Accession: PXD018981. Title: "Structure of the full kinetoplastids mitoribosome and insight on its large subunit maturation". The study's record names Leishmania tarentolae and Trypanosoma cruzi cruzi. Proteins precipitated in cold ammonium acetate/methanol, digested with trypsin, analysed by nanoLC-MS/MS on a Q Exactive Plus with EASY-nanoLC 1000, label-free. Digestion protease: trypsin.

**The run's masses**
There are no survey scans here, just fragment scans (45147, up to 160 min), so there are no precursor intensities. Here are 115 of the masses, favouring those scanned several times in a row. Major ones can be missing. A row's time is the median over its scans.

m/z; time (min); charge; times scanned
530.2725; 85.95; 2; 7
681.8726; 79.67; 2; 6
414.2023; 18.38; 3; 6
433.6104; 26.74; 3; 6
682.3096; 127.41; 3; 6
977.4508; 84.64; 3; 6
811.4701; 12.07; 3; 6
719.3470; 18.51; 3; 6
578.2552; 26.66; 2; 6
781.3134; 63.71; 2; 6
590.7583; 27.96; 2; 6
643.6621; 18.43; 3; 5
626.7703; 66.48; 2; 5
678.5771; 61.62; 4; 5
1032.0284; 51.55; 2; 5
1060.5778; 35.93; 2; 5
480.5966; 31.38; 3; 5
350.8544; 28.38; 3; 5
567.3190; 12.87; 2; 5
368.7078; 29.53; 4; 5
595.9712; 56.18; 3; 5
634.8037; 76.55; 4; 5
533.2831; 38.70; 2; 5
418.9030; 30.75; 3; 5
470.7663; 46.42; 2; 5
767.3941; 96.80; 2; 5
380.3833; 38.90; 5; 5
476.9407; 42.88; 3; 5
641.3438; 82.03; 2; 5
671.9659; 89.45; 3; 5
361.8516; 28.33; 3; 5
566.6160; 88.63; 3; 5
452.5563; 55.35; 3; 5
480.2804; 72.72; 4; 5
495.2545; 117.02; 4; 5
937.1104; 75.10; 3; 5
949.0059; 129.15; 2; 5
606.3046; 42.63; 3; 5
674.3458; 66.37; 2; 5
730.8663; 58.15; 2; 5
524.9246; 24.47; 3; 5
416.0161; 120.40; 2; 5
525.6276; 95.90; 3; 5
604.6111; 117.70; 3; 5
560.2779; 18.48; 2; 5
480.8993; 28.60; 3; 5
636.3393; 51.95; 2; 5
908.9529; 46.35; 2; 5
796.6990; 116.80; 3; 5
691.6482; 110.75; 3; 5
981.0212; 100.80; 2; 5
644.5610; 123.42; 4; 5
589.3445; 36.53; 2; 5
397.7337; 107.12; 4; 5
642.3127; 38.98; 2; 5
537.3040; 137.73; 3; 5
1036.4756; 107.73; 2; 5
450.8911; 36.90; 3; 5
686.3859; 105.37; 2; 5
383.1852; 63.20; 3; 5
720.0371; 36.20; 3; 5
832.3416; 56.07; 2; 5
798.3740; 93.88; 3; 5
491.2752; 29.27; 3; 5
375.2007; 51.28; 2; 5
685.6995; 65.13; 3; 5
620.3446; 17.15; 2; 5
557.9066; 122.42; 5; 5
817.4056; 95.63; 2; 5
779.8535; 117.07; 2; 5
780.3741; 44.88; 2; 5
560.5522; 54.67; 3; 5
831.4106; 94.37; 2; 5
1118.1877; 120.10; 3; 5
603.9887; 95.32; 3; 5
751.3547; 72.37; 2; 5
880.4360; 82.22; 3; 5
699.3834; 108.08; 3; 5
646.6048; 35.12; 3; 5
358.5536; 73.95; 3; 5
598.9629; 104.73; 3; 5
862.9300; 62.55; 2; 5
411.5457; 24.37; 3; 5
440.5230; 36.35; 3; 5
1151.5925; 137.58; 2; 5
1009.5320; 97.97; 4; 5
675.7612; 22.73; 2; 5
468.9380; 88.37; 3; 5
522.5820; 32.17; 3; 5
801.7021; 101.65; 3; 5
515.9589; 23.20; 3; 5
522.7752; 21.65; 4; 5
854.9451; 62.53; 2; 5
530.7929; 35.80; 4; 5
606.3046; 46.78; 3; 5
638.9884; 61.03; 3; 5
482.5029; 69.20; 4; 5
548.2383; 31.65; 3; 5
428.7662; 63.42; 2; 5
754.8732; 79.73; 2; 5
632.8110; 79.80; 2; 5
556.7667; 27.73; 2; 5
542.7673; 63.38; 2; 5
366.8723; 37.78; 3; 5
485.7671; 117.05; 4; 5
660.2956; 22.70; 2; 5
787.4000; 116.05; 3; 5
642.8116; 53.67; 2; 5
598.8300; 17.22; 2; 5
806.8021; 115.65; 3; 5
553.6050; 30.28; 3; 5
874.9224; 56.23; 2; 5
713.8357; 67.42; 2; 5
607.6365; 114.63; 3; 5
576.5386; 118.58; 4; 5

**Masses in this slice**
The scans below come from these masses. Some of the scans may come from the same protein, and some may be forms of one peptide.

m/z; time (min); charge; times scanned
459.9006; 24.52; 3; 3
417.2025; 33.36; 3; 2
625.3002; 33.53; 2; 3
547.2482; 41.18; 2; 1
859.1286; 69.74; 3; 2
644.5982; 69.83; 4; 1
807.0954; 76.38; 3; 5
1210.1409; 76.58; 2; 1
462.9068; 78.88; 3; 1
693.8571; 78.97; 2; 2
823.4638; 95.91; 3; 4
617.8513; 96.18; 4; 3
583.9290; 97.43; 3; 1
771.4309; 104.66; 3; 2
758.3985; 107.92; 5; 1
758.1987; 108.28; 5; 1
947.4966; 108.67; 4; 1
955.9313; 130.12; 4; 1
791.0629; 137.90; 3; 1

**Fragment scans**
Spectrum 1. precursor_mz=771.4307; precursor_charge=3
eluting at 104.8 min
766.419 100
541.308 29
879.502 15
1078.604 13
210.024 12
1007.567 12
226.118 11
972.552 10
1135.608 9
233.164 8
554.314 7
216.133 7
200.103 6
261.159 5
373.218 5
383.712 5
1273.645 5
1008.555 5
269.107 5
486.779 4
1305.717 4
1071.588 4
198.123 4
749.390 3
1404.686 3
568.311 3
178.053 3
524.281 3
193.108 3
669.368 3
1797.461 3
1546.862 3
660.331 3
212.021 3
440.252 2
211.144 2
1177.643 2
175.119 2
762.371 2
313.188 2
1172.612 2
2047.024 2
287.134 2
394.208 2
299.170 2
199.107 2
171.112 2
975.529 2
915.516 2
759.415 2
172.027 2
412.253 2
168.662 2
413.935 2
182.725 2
Fragment ions: y1 at 175.12 | y3 at 373.22 | y5 at 541.31 | y6 at 669.37 | y7 at 766.42 | y7^2+ at 383.71 | y8 at 879.50 | y8^2+ at 440.25 | y9 at 1007.57 | y10 at 1078.60 | b2 at 261.16 | b8 at 915.52 | b9 at 972.55 | b9^2+ at 486.78 | b10 at 1135.61 | b10^2+ at 568.31 | b12 at 1305.72 | b14 at 1546.86 | y5-NH3 at 524.28 | y7-NH3 at 749.39 | a2 at 233.16 | internal VA at 171.11 | internal PQ-CO at 198.12 | internal PT at 199.11 | internal AQ at 200.10 | internal PI at 211.14 | internal SK at 216.13 | internal PQ at 226.12 | internal TQG at 287.13 | internal VAQ at 299.17 | internal SKP at 313.19 | internal PQPA at 394.21 | internal VAQL at 412.25 | internal PITQGY at 660.33
Top hit: LFSKPITQGYVAQLPQPAPTR, probability 0.99

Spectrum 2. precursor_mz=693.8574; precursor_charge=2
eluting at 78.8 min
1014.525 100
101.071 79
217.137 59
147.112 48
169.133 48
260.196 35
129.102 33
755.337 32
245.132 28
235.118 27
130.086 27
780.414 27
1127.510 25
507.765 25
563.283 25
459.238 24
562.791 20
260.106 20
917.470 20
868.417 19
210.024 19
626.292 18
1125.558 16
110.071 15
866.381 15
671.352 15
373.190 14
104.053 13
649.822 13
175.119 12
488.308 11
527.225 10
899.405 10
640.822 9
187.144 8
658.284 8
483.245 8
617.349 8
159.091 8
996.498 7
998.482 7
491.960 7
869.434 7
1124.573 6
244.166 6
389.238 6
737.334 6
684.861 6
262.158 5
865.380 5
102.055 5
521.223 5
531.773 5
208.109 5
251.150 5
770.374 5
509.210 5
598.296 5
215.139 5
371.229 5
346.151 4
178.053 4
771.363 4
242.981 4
Fragment ions: y1 at 147.11 | y2 at 260.20 | y3 at 389.24 | y4 at 488.31 | y5 at 617.35 | y6 at 780.41 | y7 at 917.47 | y7^2+ at 459.24 | y8 at 1014.53 | y8^2+ at 507.77 | b2 at 245.13 | b3 at 373.19 | b7 at 899.41 | b8 at 998.48 | b9 at 1127.51 | y1-H2O at 129.10 | y1-NH3 at 130.09 | y3-H2O at 371.23 | y9-H2O at 1124.57 | y9-NH3 at 1125.56 | y9-H2O^2+ at 562.79 | y9-NH3^2+ at 563.28 | a2 at 217.14 | internal PH at 235.12 | internal MQ at 260.11 | internal YEVE at 521.22 | internal PHYE at 527.23 | internal PHYEV at 626.29 | internal PHYEVE at 755.34 | imm. Q at 101.07 | imm. E at 102.06 | imm. M at 104.05 | imm. H at 110.07
Top hit: LMQPHYEVEIK, probability 0.99

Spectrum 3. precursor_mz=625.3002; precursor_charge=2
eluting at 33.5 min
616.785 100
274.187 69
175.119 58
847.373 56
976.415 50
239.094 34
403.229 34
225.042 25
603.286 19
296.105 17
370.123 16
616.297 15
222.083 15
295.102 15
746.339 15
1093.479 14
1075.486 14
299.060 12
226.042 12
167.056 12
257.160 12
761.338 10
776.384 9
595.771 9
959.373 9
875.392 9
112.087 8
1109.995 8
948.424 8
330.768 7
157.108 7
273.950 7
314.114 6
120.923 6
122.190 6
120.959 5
Fragment ions: y1 at 175.12 | y2 at 274.19 | y3 at 403.23 | y6 at 746.34 | y7 at 875.39 | y9 at 1093.48 | b7 at 847.37 | b8 at 976.42 | b9 at 1075.49 | y1-H2O at 157.11 | y2-NH3 at 257.16 | b8-NH3 at 959.37 | prec-H2O^2+ at 616.30 | prec-NH3^2+ at 616.79 | imm. R-NH3 at 112.09
Top hit: RAFENNDEVR, probability 0.99

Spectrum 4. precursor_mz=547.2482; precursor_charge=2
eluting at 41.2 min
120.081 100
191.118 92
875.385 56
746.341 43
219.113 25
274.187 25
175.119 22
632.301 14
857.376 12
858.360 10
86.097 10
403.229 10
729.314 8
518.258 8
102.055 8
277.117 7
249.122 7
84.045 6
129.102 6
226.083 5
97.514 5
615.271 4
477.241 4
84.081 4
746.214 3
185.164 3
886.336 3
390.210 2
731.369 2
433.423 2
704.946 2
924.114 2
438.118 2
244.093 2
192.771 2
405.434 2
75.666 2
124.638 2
Compared with scan 3, the neutral mass is about 156.10 Da lighter. Shared peaks include that scan's y1, y2, y3, y6 and y7.
Fragment ions: y1 at 175.12 | y2 at 274.19 | y3 at 403.23 | y4 at 518.26 | y5 at 632.30 | y6 at 746.34 | y7 at 875.39 | b2 at 219.11 | y5-NH3 at 615.27 | y6-NH3 at 729.31 | y7-H2O at 857.38 | y7-NH3 at 858.36 | a2 at 191.12 | internal EN-H2O at 226.08 | internal EN at 244.09 | internal FE-CO at 249.12 | internal FE at 277.12 | imm. E-H2O at 84.05 | imm. E at 102.06 | imm. F at 120.08
Top hit: AFENNDEVR, probability 0.99

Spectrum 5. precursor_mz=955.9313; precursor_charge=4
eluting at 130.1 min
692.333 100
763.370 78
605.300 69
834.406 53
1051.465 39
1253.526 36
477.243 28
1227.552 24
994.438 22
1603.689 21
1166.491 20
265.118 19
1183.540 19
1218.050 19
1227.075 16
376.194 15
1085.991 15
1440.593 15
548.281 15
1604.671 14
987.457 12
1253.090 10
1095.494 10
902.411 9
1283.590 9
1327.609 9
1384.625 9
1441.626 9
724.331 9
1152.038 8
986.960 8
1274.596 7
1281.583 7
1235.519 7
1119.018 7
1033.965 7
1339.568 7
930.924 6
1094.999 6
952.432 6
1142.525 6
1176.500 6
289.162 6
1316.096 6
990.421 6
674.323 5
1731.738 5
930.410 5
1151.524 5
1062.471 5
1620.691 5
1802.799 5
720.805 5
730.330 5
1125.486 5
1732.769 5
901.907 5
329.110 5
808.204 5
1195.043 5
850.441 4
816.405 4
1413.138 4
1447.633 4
Fragment ions: y2 at 289.16 | y3 at 376.19 | y4 at 477.24 | y5 at 548.28 | y6 at 605.30 | y7 at 692.33 | y8 at 763.37 | y9 at 834.41 | y10 at 994.44 | y11 at 1051.47 | y12 at 1166.49 | y13 at 1253.53 | b2 at 265.12 | b9 at 1125.49 | b11 at 1440.59 | b11^2+ at 720.81 | b12 at 1603.69 | b14 at 1802.80 | b14^2+ at 901.91 | b15^2+ at 952.43 | b16^2+ at 1033.97 | b17^2+ at 1062.47 | b18^2+ at 1119.02 | b19^2+ at 1183.54 | b21^2+ at 1283.59 | b23^2+ at 1384.63 | b24^2+ at 1413.14 | y7-H2O at 674.32 | y9-H2O at 816.41 | y13-H2O at 1235.52 | b20-H2O^2+ at 1218.05 | b21-H2O^2+ at 1274.60 | b14^2+ iso1 at 902.41
Top hit: YTPDAERYEEWYKATYGLESLSDGC[+57.0215]AASGATSNR via the M+2 peak, probability 0.99

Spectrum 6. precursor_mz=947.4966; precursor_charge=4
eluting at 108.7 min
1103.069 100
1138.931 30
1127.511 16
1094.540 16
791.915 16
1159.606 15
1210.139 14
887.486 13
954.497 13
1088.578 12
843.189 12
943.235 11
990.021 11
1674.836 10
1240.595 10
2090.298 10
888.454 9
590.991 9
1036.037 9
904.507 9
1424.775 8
Fragment ions: y15^2+ at 954.50 | y16^2+ at 990.02 | y18^2+ at 1103.07 | y19^2+ at 1159.61 | y20^2+ at 1210.14 | y22^3+ at 887.49 | y28^3+ at 1138.93 | b9 at 1127.51 | b10 at 1240.60 | b13^2+ at 791.92 | y18-NH3^2+ at 1094.54 | prec-NH3^4+ at 943.24
Top hit: LMQPHYEVEIKTLPEAPLIREQQQQQQQQQK, probability 0.90

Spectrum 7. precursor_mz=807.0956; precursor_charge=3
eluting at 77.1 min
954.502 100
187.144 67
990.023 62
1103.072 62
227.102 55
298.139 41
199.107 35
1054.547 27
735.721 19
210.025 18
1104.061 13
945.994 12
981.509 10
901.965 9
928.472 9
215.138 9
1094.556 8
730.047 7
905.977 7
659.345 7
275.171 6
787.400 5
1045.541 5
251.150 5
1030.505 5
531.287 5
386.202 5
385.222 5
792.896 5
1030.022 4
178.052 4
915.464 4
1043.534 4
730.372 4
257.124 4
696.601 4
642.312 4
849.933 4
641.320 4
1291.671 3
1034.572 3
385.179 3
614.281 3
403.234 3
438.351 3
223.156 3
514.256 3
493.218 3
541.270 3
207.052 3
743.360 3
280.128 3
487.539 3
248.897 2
Against scan 6, this peptide measures about 1367.69 Da lighter. The peaks in common include scan 6's y15^2+, y16^2+ and y18^2+.
Fragment ions: y2 at 275.17 | y3 at 403.23 | y4 at 531.29 | y5 at 659.35 | y6 at 787.40 | y7 at 915.46 | y8 at 1043.53 | y12^2+ at 792.90 | y14^2+ at 905.98 | y15^2+ at 954.50 | y16^2+ at 990.02 | y17^2+ at 1054.55 | y18^2+ at 1103.07 | y18^3+ at 735.72 | b2 at 215.14 | y3-H2O at 385.22 | y3-NH3 at 386.20 | y4-NH3 at 514.26 | y5-NH3 at 642.31 | y15-NH3^2+ at 945.99 | y16-NH3^2+ at 981.51 | y17-H2O^2+ at 1045.54 | y18-NH3^2+ at 1094.56 | a2 at 187.14 | internal PE-CO at 199.11 | internal PE at 227.10 | internal QQ at 257.12 | internal PEA-H2O at 280.13 | internal PEA at 298.14
Top hit: TLPEAPLIREQQQQQQQQQK, probability 0.99

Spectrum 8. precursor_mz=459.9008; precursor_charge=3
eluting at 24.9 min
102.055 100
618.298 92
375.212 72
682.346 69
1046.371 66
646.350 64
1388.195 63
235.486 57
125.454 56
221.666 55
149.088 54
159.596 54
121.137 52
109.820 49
Fragment ions: y5 at 646.35 | b3 at 375.21 | b5 at 618.30 | imm. E at 102.06
Top hit: RAFENNDEVRK, probability 0.90

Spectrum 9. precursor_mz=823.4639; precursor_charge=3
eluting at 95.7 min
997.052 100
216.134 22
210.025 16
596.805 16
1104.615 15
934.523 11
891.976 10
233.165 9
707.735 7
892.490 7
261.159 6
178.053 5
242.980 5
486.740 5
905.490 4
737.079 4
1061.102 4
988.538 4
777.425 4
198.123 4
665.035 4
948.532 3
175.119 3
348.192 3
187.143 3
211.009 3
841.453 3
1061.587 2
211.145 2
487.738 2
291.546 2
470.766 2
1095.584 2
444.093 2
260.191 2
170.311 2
Fragment ions: y1 at 175.12 | y14^2+ at 777.43 | y15^2+ at 841.45 | y16^2+ at 891.98 | y17^2+ at 948.53 | y18^2+ at 997.05 | y19^2+ at 1061.10 | y19^3+ at 707.74 | y20^2+ at 1104.62 | b2 at 261.16 | b3 at 348.19 | y8-NH3 at 905.49 | y18-NH3^2+ at 988.54 | a2 at 233.17 | internal SK-H2O at 198.12 | internal PI at 211.15 | internal SK at 216.13
Top hit: LFSKPITQGYVAQLPQPAPTRR, probability 0.90

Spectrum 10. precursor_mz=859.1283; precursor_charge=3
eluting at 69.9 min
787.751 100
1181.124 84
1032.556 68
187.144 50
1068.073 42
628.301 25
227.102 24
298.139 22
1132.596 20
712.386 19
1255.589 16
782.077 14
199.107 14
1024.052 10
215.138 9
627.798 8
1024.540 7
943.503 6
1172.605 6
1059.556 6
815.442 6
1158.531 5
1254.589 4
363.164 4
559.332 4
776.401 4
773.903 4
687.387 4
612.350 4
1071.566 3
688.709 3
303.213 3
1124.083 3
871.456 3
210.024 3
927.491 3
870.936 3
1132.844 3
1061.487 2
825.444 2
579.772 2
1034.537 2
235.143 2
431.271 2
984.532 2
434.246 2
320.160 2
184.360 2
Relative to scan 7, this peptide measures about 156.10 Da heavier. The peaks in common include that scan's b2. Moved by the same mass: scan 7's y2 to 431.27 (y3 here), y3 to 559.33 (y4 here), y4 to 687.39 (y5 here), y5 to 815.44 (y6 here), y6 to 943.50 (y7 here).
Fragment ions: y2 at 303.21 | y3 at 431.27 | y4 at 559.33 | y5 at 687.39 | y6 at 815.44 | y7 at 943.50 | y8 at 1071.57 | y13^2+ at 870.94 | y14^2+ at 927.49 | y16^2+ at 1032.56 | y17^2+ at 1068.07 | y18^2+ at 1132.60 | y19^2+ at 1181.12 | y19^3+ at 787.75 | y20^3+ at 825.44 | b2 at 215.14 | y16-NH3^2+ at 1024.05 | y17-NH3^2+ at 1059.56 | y18-NH3^2+ at 1124.08 | y19-NH3^2+ at 1172.61 | a2 at 187.14 | internal PE-CO at 199.11 | internal PE at 227.10 | internal PEA at 298.14
Top hit: TLPEAPLIREQQQQQQQQQKR, probability 0.99

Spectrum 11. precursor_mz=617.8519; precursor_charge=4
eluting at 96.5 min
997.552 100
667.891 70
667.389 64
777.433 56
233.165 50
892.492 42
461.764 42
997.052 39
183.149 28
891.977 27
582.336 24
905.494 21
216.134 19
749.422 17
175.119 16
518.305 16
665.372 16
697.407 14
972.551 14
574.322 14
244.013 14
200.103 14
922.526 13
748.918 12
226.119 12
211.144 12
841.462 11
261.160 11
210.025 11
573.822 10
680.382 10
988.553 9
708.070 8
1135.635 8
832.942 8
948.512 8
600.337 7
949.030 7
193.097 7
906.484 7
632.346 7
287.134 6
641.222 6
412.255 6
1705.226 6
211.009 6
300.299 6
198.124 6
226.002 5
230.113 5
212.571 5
Same neutral mass as scan 9, in a different charge state. Shared peaks include scan 9's b2, y1, y14^2+, y15^2+, y16^2+ and y18^2+.
Fragment ions: y1 at 175.12 | y6 at 697.41 | y8 at 922.53 | y8^2+ at 461.76 | y9^2+ at 518.31 | y10^2+ at 582.34 | y12^2+ at 667.39 | y13^2+ at 748.92 | y14^2+ at 777.43 | y15^2+ at 841.46 | y16^2+ at 891.98 | y18^2+ at 997.05 | b2 at 261.16 | b9 at 972.55 | y6-NH3 at 680.38 | y8-NH3 at 905.49 | y10-NH3^2+ at 573.82 | y15-NH3^2+ at 832.94 | a2 at 233.17 | internal PI-CO at 183.15 | internal PQ-CO at 198.12 | internal AQ at 200.10 | internal PI at 211.14 | internal SK at 216.13 | internal PQ at 226.12 | internal TQ at 230.11 | internal TQG at 287.13 | internal VAQL at 412.26 | y10-NH3^2+ iso1 at 574.32 | y12^2+ iso1 at 667.89 | y13^2+ iso1 at 749.42
Top hit: LFSKPITQGYVAQLPQPAPTRR, probability 0.99

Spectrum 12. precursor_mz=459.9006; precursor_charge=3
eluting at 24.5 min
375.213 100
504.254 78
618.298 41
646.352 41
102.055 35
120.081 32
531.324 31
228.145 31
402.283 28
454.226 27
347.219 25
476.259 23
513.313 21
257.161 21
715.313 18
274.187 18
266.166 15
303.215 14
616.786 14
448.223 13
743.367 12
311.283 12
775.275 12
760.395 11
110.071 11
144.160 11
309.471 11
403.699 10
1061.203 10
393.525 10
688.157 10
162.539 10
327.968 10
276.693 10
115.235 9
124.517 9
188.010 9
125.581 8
The same precursor as scan 8 and at about the same time. The peaks in common include that scan's b3, b5 and y5.
Fragment ions: y2 at 303.22 | y3 at 402.28 | y4 at 531.32 | y4^2+ at 266.17 | y5 at 646.35 | y6 at 760.40 | b2 at 228.15 | b3 at 375.21 | b4 at 504.25 | b5 at 618.30 | y4-H2O at 513.31 | y4-H2O^2+ at 257.16 | y6-NH3 at 743.37 | b6-NH3 at 715.31 | a3 at 347.22 | a4 at 476.26 | prec-NH3^3+ at 454.23 | imm. E at 102.06 | imm. F at 120.08
Top hit: RAFENNDEVRK, probability 0.99

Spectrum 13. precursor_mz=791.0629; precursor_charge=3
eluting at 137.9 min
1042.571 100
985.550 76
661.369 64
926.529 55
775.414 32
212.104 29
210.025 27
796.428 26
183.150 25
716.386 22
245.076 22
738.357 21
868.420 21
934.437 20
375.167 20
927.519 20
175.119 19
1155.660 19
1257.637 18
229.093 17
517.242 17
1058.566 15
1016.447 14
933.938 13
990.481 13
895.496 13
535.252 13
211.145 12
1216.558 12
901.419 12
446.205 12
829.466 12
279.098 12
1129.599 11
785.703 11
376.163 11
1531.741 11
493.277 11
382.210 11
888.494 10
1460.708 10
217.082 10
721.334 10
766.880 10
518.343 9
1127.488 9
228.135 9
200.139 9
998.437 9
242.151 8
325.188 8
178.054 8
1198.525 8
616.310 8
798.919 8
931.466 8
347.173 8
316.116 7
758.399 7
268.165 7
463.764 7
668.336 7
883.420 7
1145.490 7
Fragment ions: y1 at 175.12 | y5 at 661.37 | y6 at 775.41 | y7 at 888.49 | y8 at 985.55 | y8^2+ at 493.28 | y9 at 1042.57 | y10 at 1155.66 | b7 at 738.36 | b8 at 901.42 | b9 at 1016.45 | b10 at 1145.49 | b6-NH3 at 535.25 | b7-NH3 at 721.33 | b9-H2O at 998.44 | b10-H2O at 1127.49 | b11-H2O at 1198.53 | internal PL-CO at 183.15 | internal LN-CO at 200.14 | internal PL at 211.15 | internal NP at 212.10 | internal DE-CO at 217.08 | internal LN at 228.14 | internal ALG at 242.15 | internal DE at 245.08 | internal LGP at 268.17 | internal YD at 279.10 | internal DEA at 316.12 | internal PLN at 325.19 | internal GPLN at 382.21
Top hit: QPAPSAWYDEALGPLNPEFLR, probability 0.99

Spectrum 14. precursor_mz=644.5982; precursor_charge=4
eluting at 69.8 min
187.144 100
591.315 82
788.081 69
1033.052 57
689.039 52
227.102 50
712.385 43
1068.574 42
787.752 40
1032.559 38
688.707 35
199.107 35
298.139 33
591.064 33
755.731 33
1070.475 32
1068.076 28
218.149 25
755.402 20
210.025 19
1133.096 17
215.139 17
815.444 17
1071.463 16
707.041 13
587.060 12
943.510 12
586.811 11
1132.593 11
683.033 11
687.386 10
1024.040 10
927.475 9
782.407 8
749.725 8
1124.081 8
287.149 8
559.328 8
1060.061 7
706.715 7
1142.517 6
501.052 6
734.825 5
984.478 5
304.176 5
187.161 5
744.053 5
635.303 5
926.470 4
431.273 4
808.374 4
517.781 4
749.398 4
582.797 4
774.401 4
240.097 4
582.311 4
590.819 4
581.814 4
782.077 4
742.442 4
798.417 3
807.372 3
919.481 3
The same neutral mass as scan 10, in a different charge state and at about the same time. The peaks in common include that scan's y5, y6, y7, y14^2+, y16^2+, y17^2+, y18^2+ and y19^3+.
Fragment ions: y3 at 431.27 | y4 at 559.33 | y5 at 687.39 | y6 at 815.44 | y7 at 943.51 | y14^2+ at 927.48 | y16^2+ at 1032.56 | y16^3+ at 688.71 | y17^2+ at 1068.08 | y17^3+ at 712.39 | y18^2+ at 1132.59 | y18^3+ at 755.40 | y19^3+ at 787.75 | y19^4+ at 591.06 | b2 at 215.14 | y6-NH3 at 798.42 | y7-NH3 at 926.47 | y16-NH3^2+ at 1024.04 | y18-NH3^2+ at 1124.08 | b6-H2O at 591.32 | a2 at 187.14 | internal PE-CO at 199.11 | internal PE at 227.10 | internal PEA at 298.14 | y16^3+ iso1 at 689.04 | y18^3+ iso1 at 755.73 | y19^3+ iso1 at 788.08 | y16^2+ iso1 at 1033.05 | y17^2+ iso1 at 1068.57 | y18^2+ iso1 at 1133.10
Top hit: TLPEAPLIREQQQQQQQQQKR, probability 0.99

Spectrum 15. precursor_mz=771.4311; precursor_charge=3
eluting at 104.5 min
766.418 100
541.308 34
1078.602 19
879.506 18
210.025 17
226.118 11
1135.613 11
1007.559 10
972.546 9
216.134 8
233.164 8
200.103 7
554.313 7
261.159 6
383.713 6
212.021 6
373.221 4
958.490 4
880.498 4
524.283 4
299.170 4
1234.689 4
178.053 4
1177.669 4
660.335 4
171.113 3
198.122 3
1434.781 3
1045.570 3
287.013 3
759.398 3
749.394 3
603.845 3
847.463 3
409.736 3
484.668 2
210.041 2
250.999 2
The same precursor as scan 1 and at about the same time. The peaks in common include that scan's b10, y3, y5, y7, y7^2+, y8, y9 and y10.
Fragment ions: y3 at 373.22 | y5 at 541.31 | y7 at 766.42 | y7^2+ at 383.71 | y8 at 879.51 | y9 at 1007.56 | y10 at 1078.60 | y11 at 1177.67 | b2 at 261.16 | b9 at 972.55 | b10 at 1135.61 | b11 at 1234.69 | y5-NH3 at 524.28 | y7-NH3 at 749.39 | a2 at 233.16 | internal VA at 171.11 | internal PQ-CO at 198.12 | internal AQ at 200.10 | internal SK at 216.13 | internal PQ at 226.12 | internal VAQ at 299.17 | internal PITQGY at 660.34
Top hit: LFSKPITQGYVAQLPQPAPTR, probability 0.90

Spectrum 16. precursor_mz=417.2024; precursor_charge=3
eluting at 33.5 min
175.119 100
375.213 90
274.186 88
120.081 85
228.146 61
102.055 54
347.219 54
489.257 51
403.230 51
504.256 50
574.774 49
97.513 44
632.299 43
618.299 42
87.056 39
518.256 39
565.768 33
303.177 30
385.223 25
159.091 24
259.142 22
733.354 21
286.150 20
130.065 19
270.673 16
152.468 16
The same neutral mass as scan 3, in a different charge state and at about the same time. Shared peaks include that scan's y1, y2 and y3.
Fragment ions: y1 at 175.12 | y2 at 274.19 | y3 at 403.23 | y4 at 518.26 | y5 at 632.30 | b2 at 228.15 | b3 at 375.21 | b4 at 504.26 | b5 at 618.30 | y3-H2O at 385.22 | a3 at 347.22 | imm. N at 87.06 | imm. E at 102.06 | imm. F at 120.08
Top hit: RAFENNDEVR, probability 0.99

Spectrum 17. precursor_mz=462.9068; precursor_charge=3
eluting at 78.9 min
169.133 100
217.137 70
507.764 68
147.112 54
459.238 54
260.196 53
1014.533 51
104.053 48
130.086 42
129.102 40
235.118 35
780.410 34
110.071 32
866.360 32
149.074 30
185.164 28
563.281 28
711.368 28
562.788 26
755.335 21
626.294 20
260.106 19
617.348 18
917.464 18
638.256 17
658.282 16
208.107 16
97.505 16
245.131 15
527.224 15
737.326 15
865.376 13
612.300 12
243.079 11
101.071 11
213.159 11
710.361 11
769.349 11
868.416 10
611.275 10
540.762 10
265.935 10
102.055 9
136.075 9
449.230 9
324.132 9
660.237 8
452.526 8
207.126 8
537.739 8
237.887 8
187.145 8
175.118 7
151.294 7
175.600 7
Same neutral mass as scan 2, in a different charge state and at about the same time. The peaks in common include that scan's b2, y1, y2, y5, y6, y7, y7^2+ and y8^2+.
Fragment ions: y1 at 147.11 | y2 at 260.20 | y5 at 617.35 | y6 at 780.41 | y7 at 917.46 | y7^2+ at 459.24 | y8^2+ at 507.76 | b2 at 245.13 | y1-H2O at 129.10 | y1-NH3 at 130.09 | y9-H2O^2+ at 562.79 | y9-NH3^2+ at 563.28 | a2 at 217.14 | internal PH at 235.12 | internal MQ at 260.11 | internal PHYE at 527.22 | internal PHYEV at 626.29 | internal PHYEVE at 755.34 | imm. Q at 101.07 | imm. E at 102.06 | imm. M at 104.05 | imm. H at 110.07 | imm. Y at 136.08
Top hit: LMQPHYEVEIK, probability 0.99

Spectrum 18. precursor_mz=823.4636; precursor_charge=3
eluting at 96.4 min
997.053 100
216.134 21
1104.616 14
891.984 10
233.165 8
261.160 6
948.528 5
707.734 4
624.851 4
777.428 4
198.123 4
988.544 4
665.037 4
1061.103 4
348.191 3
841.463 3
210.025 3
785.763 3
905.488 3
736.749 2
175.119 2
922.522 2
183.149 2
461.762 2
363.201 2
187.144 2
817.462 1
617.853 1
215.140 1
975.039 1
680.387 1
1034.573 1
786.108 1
Same precursor as scan 9. Recurring here: scan 9's y14^2+, y15^2+, y16^2+, y17^2+, y18^2+, y19^2+, y19^3+ and y20^2+.
Fragment ions: y1 at 175.12 | y8 at 922.52 | y8^2+ at 461.76 | y14^2+ at 777.43 | y15^2+ at 841.46 | y16^2+ at 891.98 | y17^2+ at 948.53 | y18^2+ at 997.05 | y19^2+ at 1061.10 | y19^3+ at 707.73 | y20^2+ at 1104.62 | y20^3+ at 736.75 | b2 at 261.16 | b3 at 348.19 | y6-NH3 at 680.39 | y8-NH3 at 905.49 | y18-NH3^2+ at 988.54 | a2 at 233.17 | prec-H2O^3+ at 817.46 | internal IT-CO at 187.14 | internal SK-H2O at 198.12 | internal IT at 215.14 | internal SK at 216.13 | internal FSK at 363.20
Top hit: LFSKPITQGYVAQLPQPAPTRR, probability 0.90

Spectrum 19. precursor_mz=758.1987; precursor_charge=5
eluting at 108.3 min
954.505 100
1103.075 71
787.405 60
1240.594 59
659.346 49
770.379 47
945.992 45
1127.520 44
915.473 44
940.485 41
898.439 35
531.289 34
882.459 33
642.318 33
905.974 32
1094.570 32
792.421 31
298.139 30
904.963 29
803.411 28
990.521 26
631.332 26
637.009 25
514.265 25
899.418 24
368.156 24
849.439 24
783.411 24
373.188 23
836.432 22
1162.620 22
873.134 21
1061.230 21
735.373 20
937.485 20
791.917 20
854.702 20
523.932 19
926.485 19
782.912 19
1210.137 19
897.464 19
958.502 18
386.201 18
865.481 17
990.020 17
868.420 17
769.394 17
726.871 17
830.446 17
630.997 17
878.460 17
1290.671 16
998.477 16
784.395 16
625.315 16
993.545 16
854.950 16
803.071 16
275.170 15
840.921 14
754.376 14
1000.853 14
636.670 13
Same neutral mass as scan 6, in a different charge state and at about the same time. Recurring here: scan 6's b9, b10, b13^2+, y15^2+, y16^2+, y18^2+ and y20^2+.
Fragment ions: y2 at 275.17 | y4 at 531.29 | y5 at 659.35 | y6 at 787.41 | y7 at 915.47 | y13^2+ at 849.44 | y14^2+ at 905.97 | y15^2+ at 954.51 | y15^3+ at 636.67 | y16^2+ at 990.02 | y18^2+ at 1103.08 | y20^2+ at 1210.14 | b3 at 373.19 | b6 at 770.38 | b7 at 899.42 | b8 at 998.48 | b9 at 1127.52 | b10 at 1240.59 | b12^2+ at 735.37 | b13^2+ at 791.92 | b15^2+ at 904.96 | b16^2+ at 940.49 | b25^3+ at 1000.85 | y3-NH3 at 386.20 | y4-NH3 at 514.27 | y5-NH3 at 642.32 | y7-NH3 at 898.44 | y12-NH3^2+ at 784.40 | y13-NH3^2+ at 840.92 | y14-NH3^2+ at 897.46 | y15-NH3^2+ at 945.99 | y18-NH3^2+ at 1094.57 | b12-NH3^2+ at 726.87 | b13-H2O^2+ at 782.91 | b13-NH3^2+ at 783.41 | internal PEA at 298.14 | y15^3+ iso1 at 637.01 | b13^2+ iso1 at 792.42 | y16^2+ iso1 at 990.52
Top hit: LMQPHYEVEIKTLPEAPLIREQQQQQQQQQK, probability 0.99

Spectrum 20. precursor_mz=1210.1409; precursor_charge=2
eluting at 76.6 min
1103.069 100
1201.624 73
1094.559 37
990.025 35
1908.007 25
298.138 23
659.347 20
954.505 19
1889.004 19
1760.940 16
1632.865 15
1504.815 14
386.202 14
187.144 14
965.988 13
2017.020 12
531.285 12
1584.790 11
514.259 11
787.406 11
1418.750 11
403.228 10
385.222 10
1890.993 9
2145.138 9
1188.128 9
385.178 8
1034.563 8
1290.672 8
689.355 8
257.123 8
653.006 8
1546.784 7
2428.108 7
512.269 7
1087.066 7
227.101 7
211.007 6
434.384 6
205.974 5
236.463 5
Same neutral mass as scan 7, at another charge. Recurring here: scan 7's y3, y4, y5, y6, y15^2+, y16^2+ and y18^2+.
Fragment ions: y3 at 403.23 | y4 at 531.29 | y5 at 659.35 | y6 at 787.41 | y12 at 1584.79 | y15 at 1908.01 | y15^2+ at 954.51 | y16^2+ at 990.03 | y18^2+ at 1103.07 | b5 at 512.27 | b13 at 1504.82 | b14 at 1632.87 | b15 at 1760.94 | b16 at 1889.00 | b17 at 2017.02 | b18 at 2145.14 | y3-H2O at 385.22 | y3-NH3 at 386.20 | y4-NH3 at 514.26 | y15-NH3 at 1890.99 | y18-NH3^2+ at 1094.56 | a2 at 187.14 | prec-NH3^2+ at 1201.62 | internal PE at 227.10 | internal QQ at 257.12 | internal PEA at 298.14
Top hit: TLPEAPLIREQQQQQQQQQK, probability 0.99

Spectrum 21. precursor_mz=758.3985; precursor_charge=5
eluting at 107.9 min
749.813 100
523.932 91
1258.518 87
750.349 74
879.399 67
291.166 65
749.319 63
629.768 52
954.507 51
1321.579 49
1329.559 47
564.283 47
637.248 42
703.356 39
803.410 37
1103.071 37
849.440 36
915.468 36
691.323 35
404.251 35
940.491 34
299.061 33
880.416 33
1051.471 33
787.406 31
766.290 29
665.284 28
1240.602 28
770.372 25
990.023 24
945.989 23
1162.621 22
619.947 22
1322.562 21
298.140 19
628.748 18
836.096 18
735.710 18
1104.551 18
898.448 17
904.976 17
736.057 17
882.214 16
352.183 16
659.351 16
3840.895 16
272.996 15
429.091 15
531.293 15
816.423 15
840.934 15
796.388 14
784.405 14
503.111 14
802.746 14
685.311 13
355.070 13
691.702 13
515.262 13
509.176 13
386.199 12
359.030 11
Fragment ions: y4 at 531.29 | y5 at 659.35 | y6 at 787.41 | y7 at 915.47 | y13^2+ at 849.44 | y15^2+ at 954.51 | y16^2+ at 990.02 | y17^3+ at 703.36 | y18^2+ at 1103.07 | y18^3+ at 735.71 | b6 at 770.37 | b10 at 1240.60 | b15^2+ at 904.98 | b16^2+ at 940.49 | y3-NH3 at 386.20 | y7-NH3 at 898.45 | y13-NH3^2+ at 840.93 | y15-NH3^2+ at 945.99 | internal PEA at 298.14
Top hit: LMQPHYEVEIKTLPEAPLIREQQQQQQQQQK via the M+1 peak, probability 0.90

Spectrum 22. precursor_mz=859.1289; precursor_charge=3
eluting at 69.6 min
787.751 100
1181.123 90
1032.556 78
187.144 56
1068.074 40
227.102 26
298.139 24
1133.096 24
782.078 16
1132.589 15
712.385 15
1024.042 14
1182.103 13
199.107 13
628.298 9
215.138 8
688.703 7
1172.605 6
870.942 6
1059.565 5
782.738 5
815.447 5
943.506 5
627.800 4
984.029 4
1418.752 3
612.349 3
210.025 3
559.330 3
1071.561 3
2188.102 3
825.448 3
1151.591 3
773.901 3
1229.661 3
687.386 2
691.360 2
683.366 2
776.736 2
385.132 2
Same neutral mass as scan 14, at another charge and at about the same time. Shared peaks include that scan's y4, y5, y6, y7, y16^2+, y17^2+, y18^2+ and y19^3+.
Fragment ions: y4 at 559.33 | y5 at 687.39 | y6 at 815.45 | y7 at 943.51 | y8 at 1071.56 | y13^2+ at 870.94 | y15^2+ at 984.03 | y16^2+ at 1032.56 | y17^2+ at 1068.07 | y18^2+ at 1132.59 | y19^2+ at 1181.12 | y19^3+ at 787.75 | y20^3+ at 825.45 | b2 at 215.14 | y16-NH3^2+ at 1024.04 | y17-NH3^2+ at 1059.57 | y19-NH3^2+ at 1172.61 | a2 at 187.14 | internal PE-CO at 199.11 | internal PE at 227.10 | internal PEA at 298.14 | y18^2+ iso1 at 1133.10
Top hit: TLPEAPLIREQQQQQQQQQKR, probability 0.99

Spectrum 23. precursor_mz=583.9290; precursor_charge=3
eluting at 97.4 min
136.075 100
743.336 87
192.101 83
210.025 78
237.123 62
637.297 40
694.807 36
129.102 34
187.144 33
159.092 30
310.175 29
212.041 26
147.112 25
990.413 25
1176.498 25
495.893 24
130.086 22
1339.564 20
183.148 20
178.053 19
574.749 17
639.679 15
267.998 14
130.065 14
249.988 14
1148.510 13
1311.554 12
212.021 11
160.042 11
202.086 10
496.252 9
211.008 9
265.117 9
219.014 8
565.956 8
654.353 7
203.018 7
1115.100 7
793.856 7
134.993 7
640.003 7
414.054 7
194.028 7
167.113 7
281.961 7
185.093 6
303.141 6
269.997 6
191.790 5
Fragment ions: y1 at 147.11 | y2 at 310.18 | y3 at 496.25 | y9^2+ at 637.30 | y10^2+ at 694.81 | y11^2+ at 743.34 | y11^3+ at 495.89 | y12^2+ at 793.86 | b2 at 265.12 | y1-H2O at 129.10 | y1-NH3 at 130.09 | a2 at 237.12 | imm. Y at 136.08 | imm. W at 159.09
Top hit: YTPDAERYEEWYK, probability 0.98

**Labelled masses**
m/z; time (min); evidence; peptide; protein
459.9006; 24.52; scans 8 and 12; RAFENNDEVRK; Uncharacterized protein (A0A2V2WK95)
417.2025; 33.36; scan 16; RAFENNDEVR; Uncharacterized protein (A0A2V2WK95)
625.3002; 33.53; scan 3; RAFENNDEVR; Uncharacterized protein (A0A2V2WK95)
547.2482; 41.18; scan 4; AFENNDEVR; Uncharacterized protein (A0A2V2WK95)
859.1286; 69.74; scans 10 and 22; TLPEAPLIREQQQQQQQQQKR; Uncharacterized protein (A0A7J6XXK5)
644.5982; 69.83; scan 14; TLPEAPLIREQQQQQQQQQKR; Uncharacterized protein (A0A7J6XXK5)
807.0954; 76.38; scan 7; TLPEAPLIREQQQQQQQQQK; Uncharacterized protein (A0A7J6XXK5)
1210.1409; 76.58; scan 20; TLPEAPLIREQQQQQQQQQK; Uncharacterized protein (A0A7J6XXK5)
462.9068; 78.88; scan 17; LMQPHYEVEIK; Uncharacterized protein (A0A7J6XXK5)
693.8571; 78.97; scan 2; LMQPHYEVEIK; Uncharacterized protein (A0A7J6XXK5)
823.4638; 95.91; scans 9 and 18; LFSKPITQGYVAQLPQPAPTRR; Uncharacterized protein (A0A2V2WK95)
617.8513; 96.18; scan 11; LFSKPITQGYVAQLPQPAPTRR; Uncharacterized protein (A0A2V2WK95)
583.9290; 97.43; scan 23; YTPDAERYEEWYK; Uncharacterized protein (A0A2V2WK95)
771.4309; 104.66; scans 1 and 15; LFSKPITQGYVAQLPQPAPTR; Uncharacterized protein (A0A2V2WK95)
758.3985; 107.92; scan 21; LMQPHYEVEIKTLPEAPLIREQQQQQQQQQK via the M+1 peak; Uncharacterized protein (A0A7J6XXK5)
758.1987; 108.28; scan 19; LMQPHYEVEIKTLPEAPLIREQQQQQQQQQK; Uncharacterized protein (A0A7J6XXK5)
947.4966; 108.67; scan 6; LMQPHYEVEIKTLPEAPLIREQQQQQQQQQK; Uncharacterized protein (A0A7J6XXK5)
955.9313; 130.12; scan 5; YTPDAERYEEWYKATYGLESLSDGC[+57.0215]AASGATSNR via the M+2 peak; Uncharacterized protein (A0A2V2WK95)
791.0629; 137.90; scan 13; QPAPSAWYDEALGPLNPEFLR; Uncharacterized protein (A0A7J6XXK5)

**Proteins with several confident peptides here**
- Scans 1, 3, 4, 5, 8, 9, 11, 12, 15, 16, 18 and 23: 7 peptides of Uncharacterized protein (C3747_22g1705c, A0A2V2WK95, Trypanosoma cruzi). These scans cover residues 10-31, 37-47 and 49-82 of its 120 residues.
- Scans 2, 6, 7, 10, 13, 14, 17, 19, 20, 21 and 22: 5 peptides of Uncharacterized protein (ECC02_007868, A0A7J6XXK5, Trypanosoma cruzi). These scans cover residues 166-218 of its 226 residues.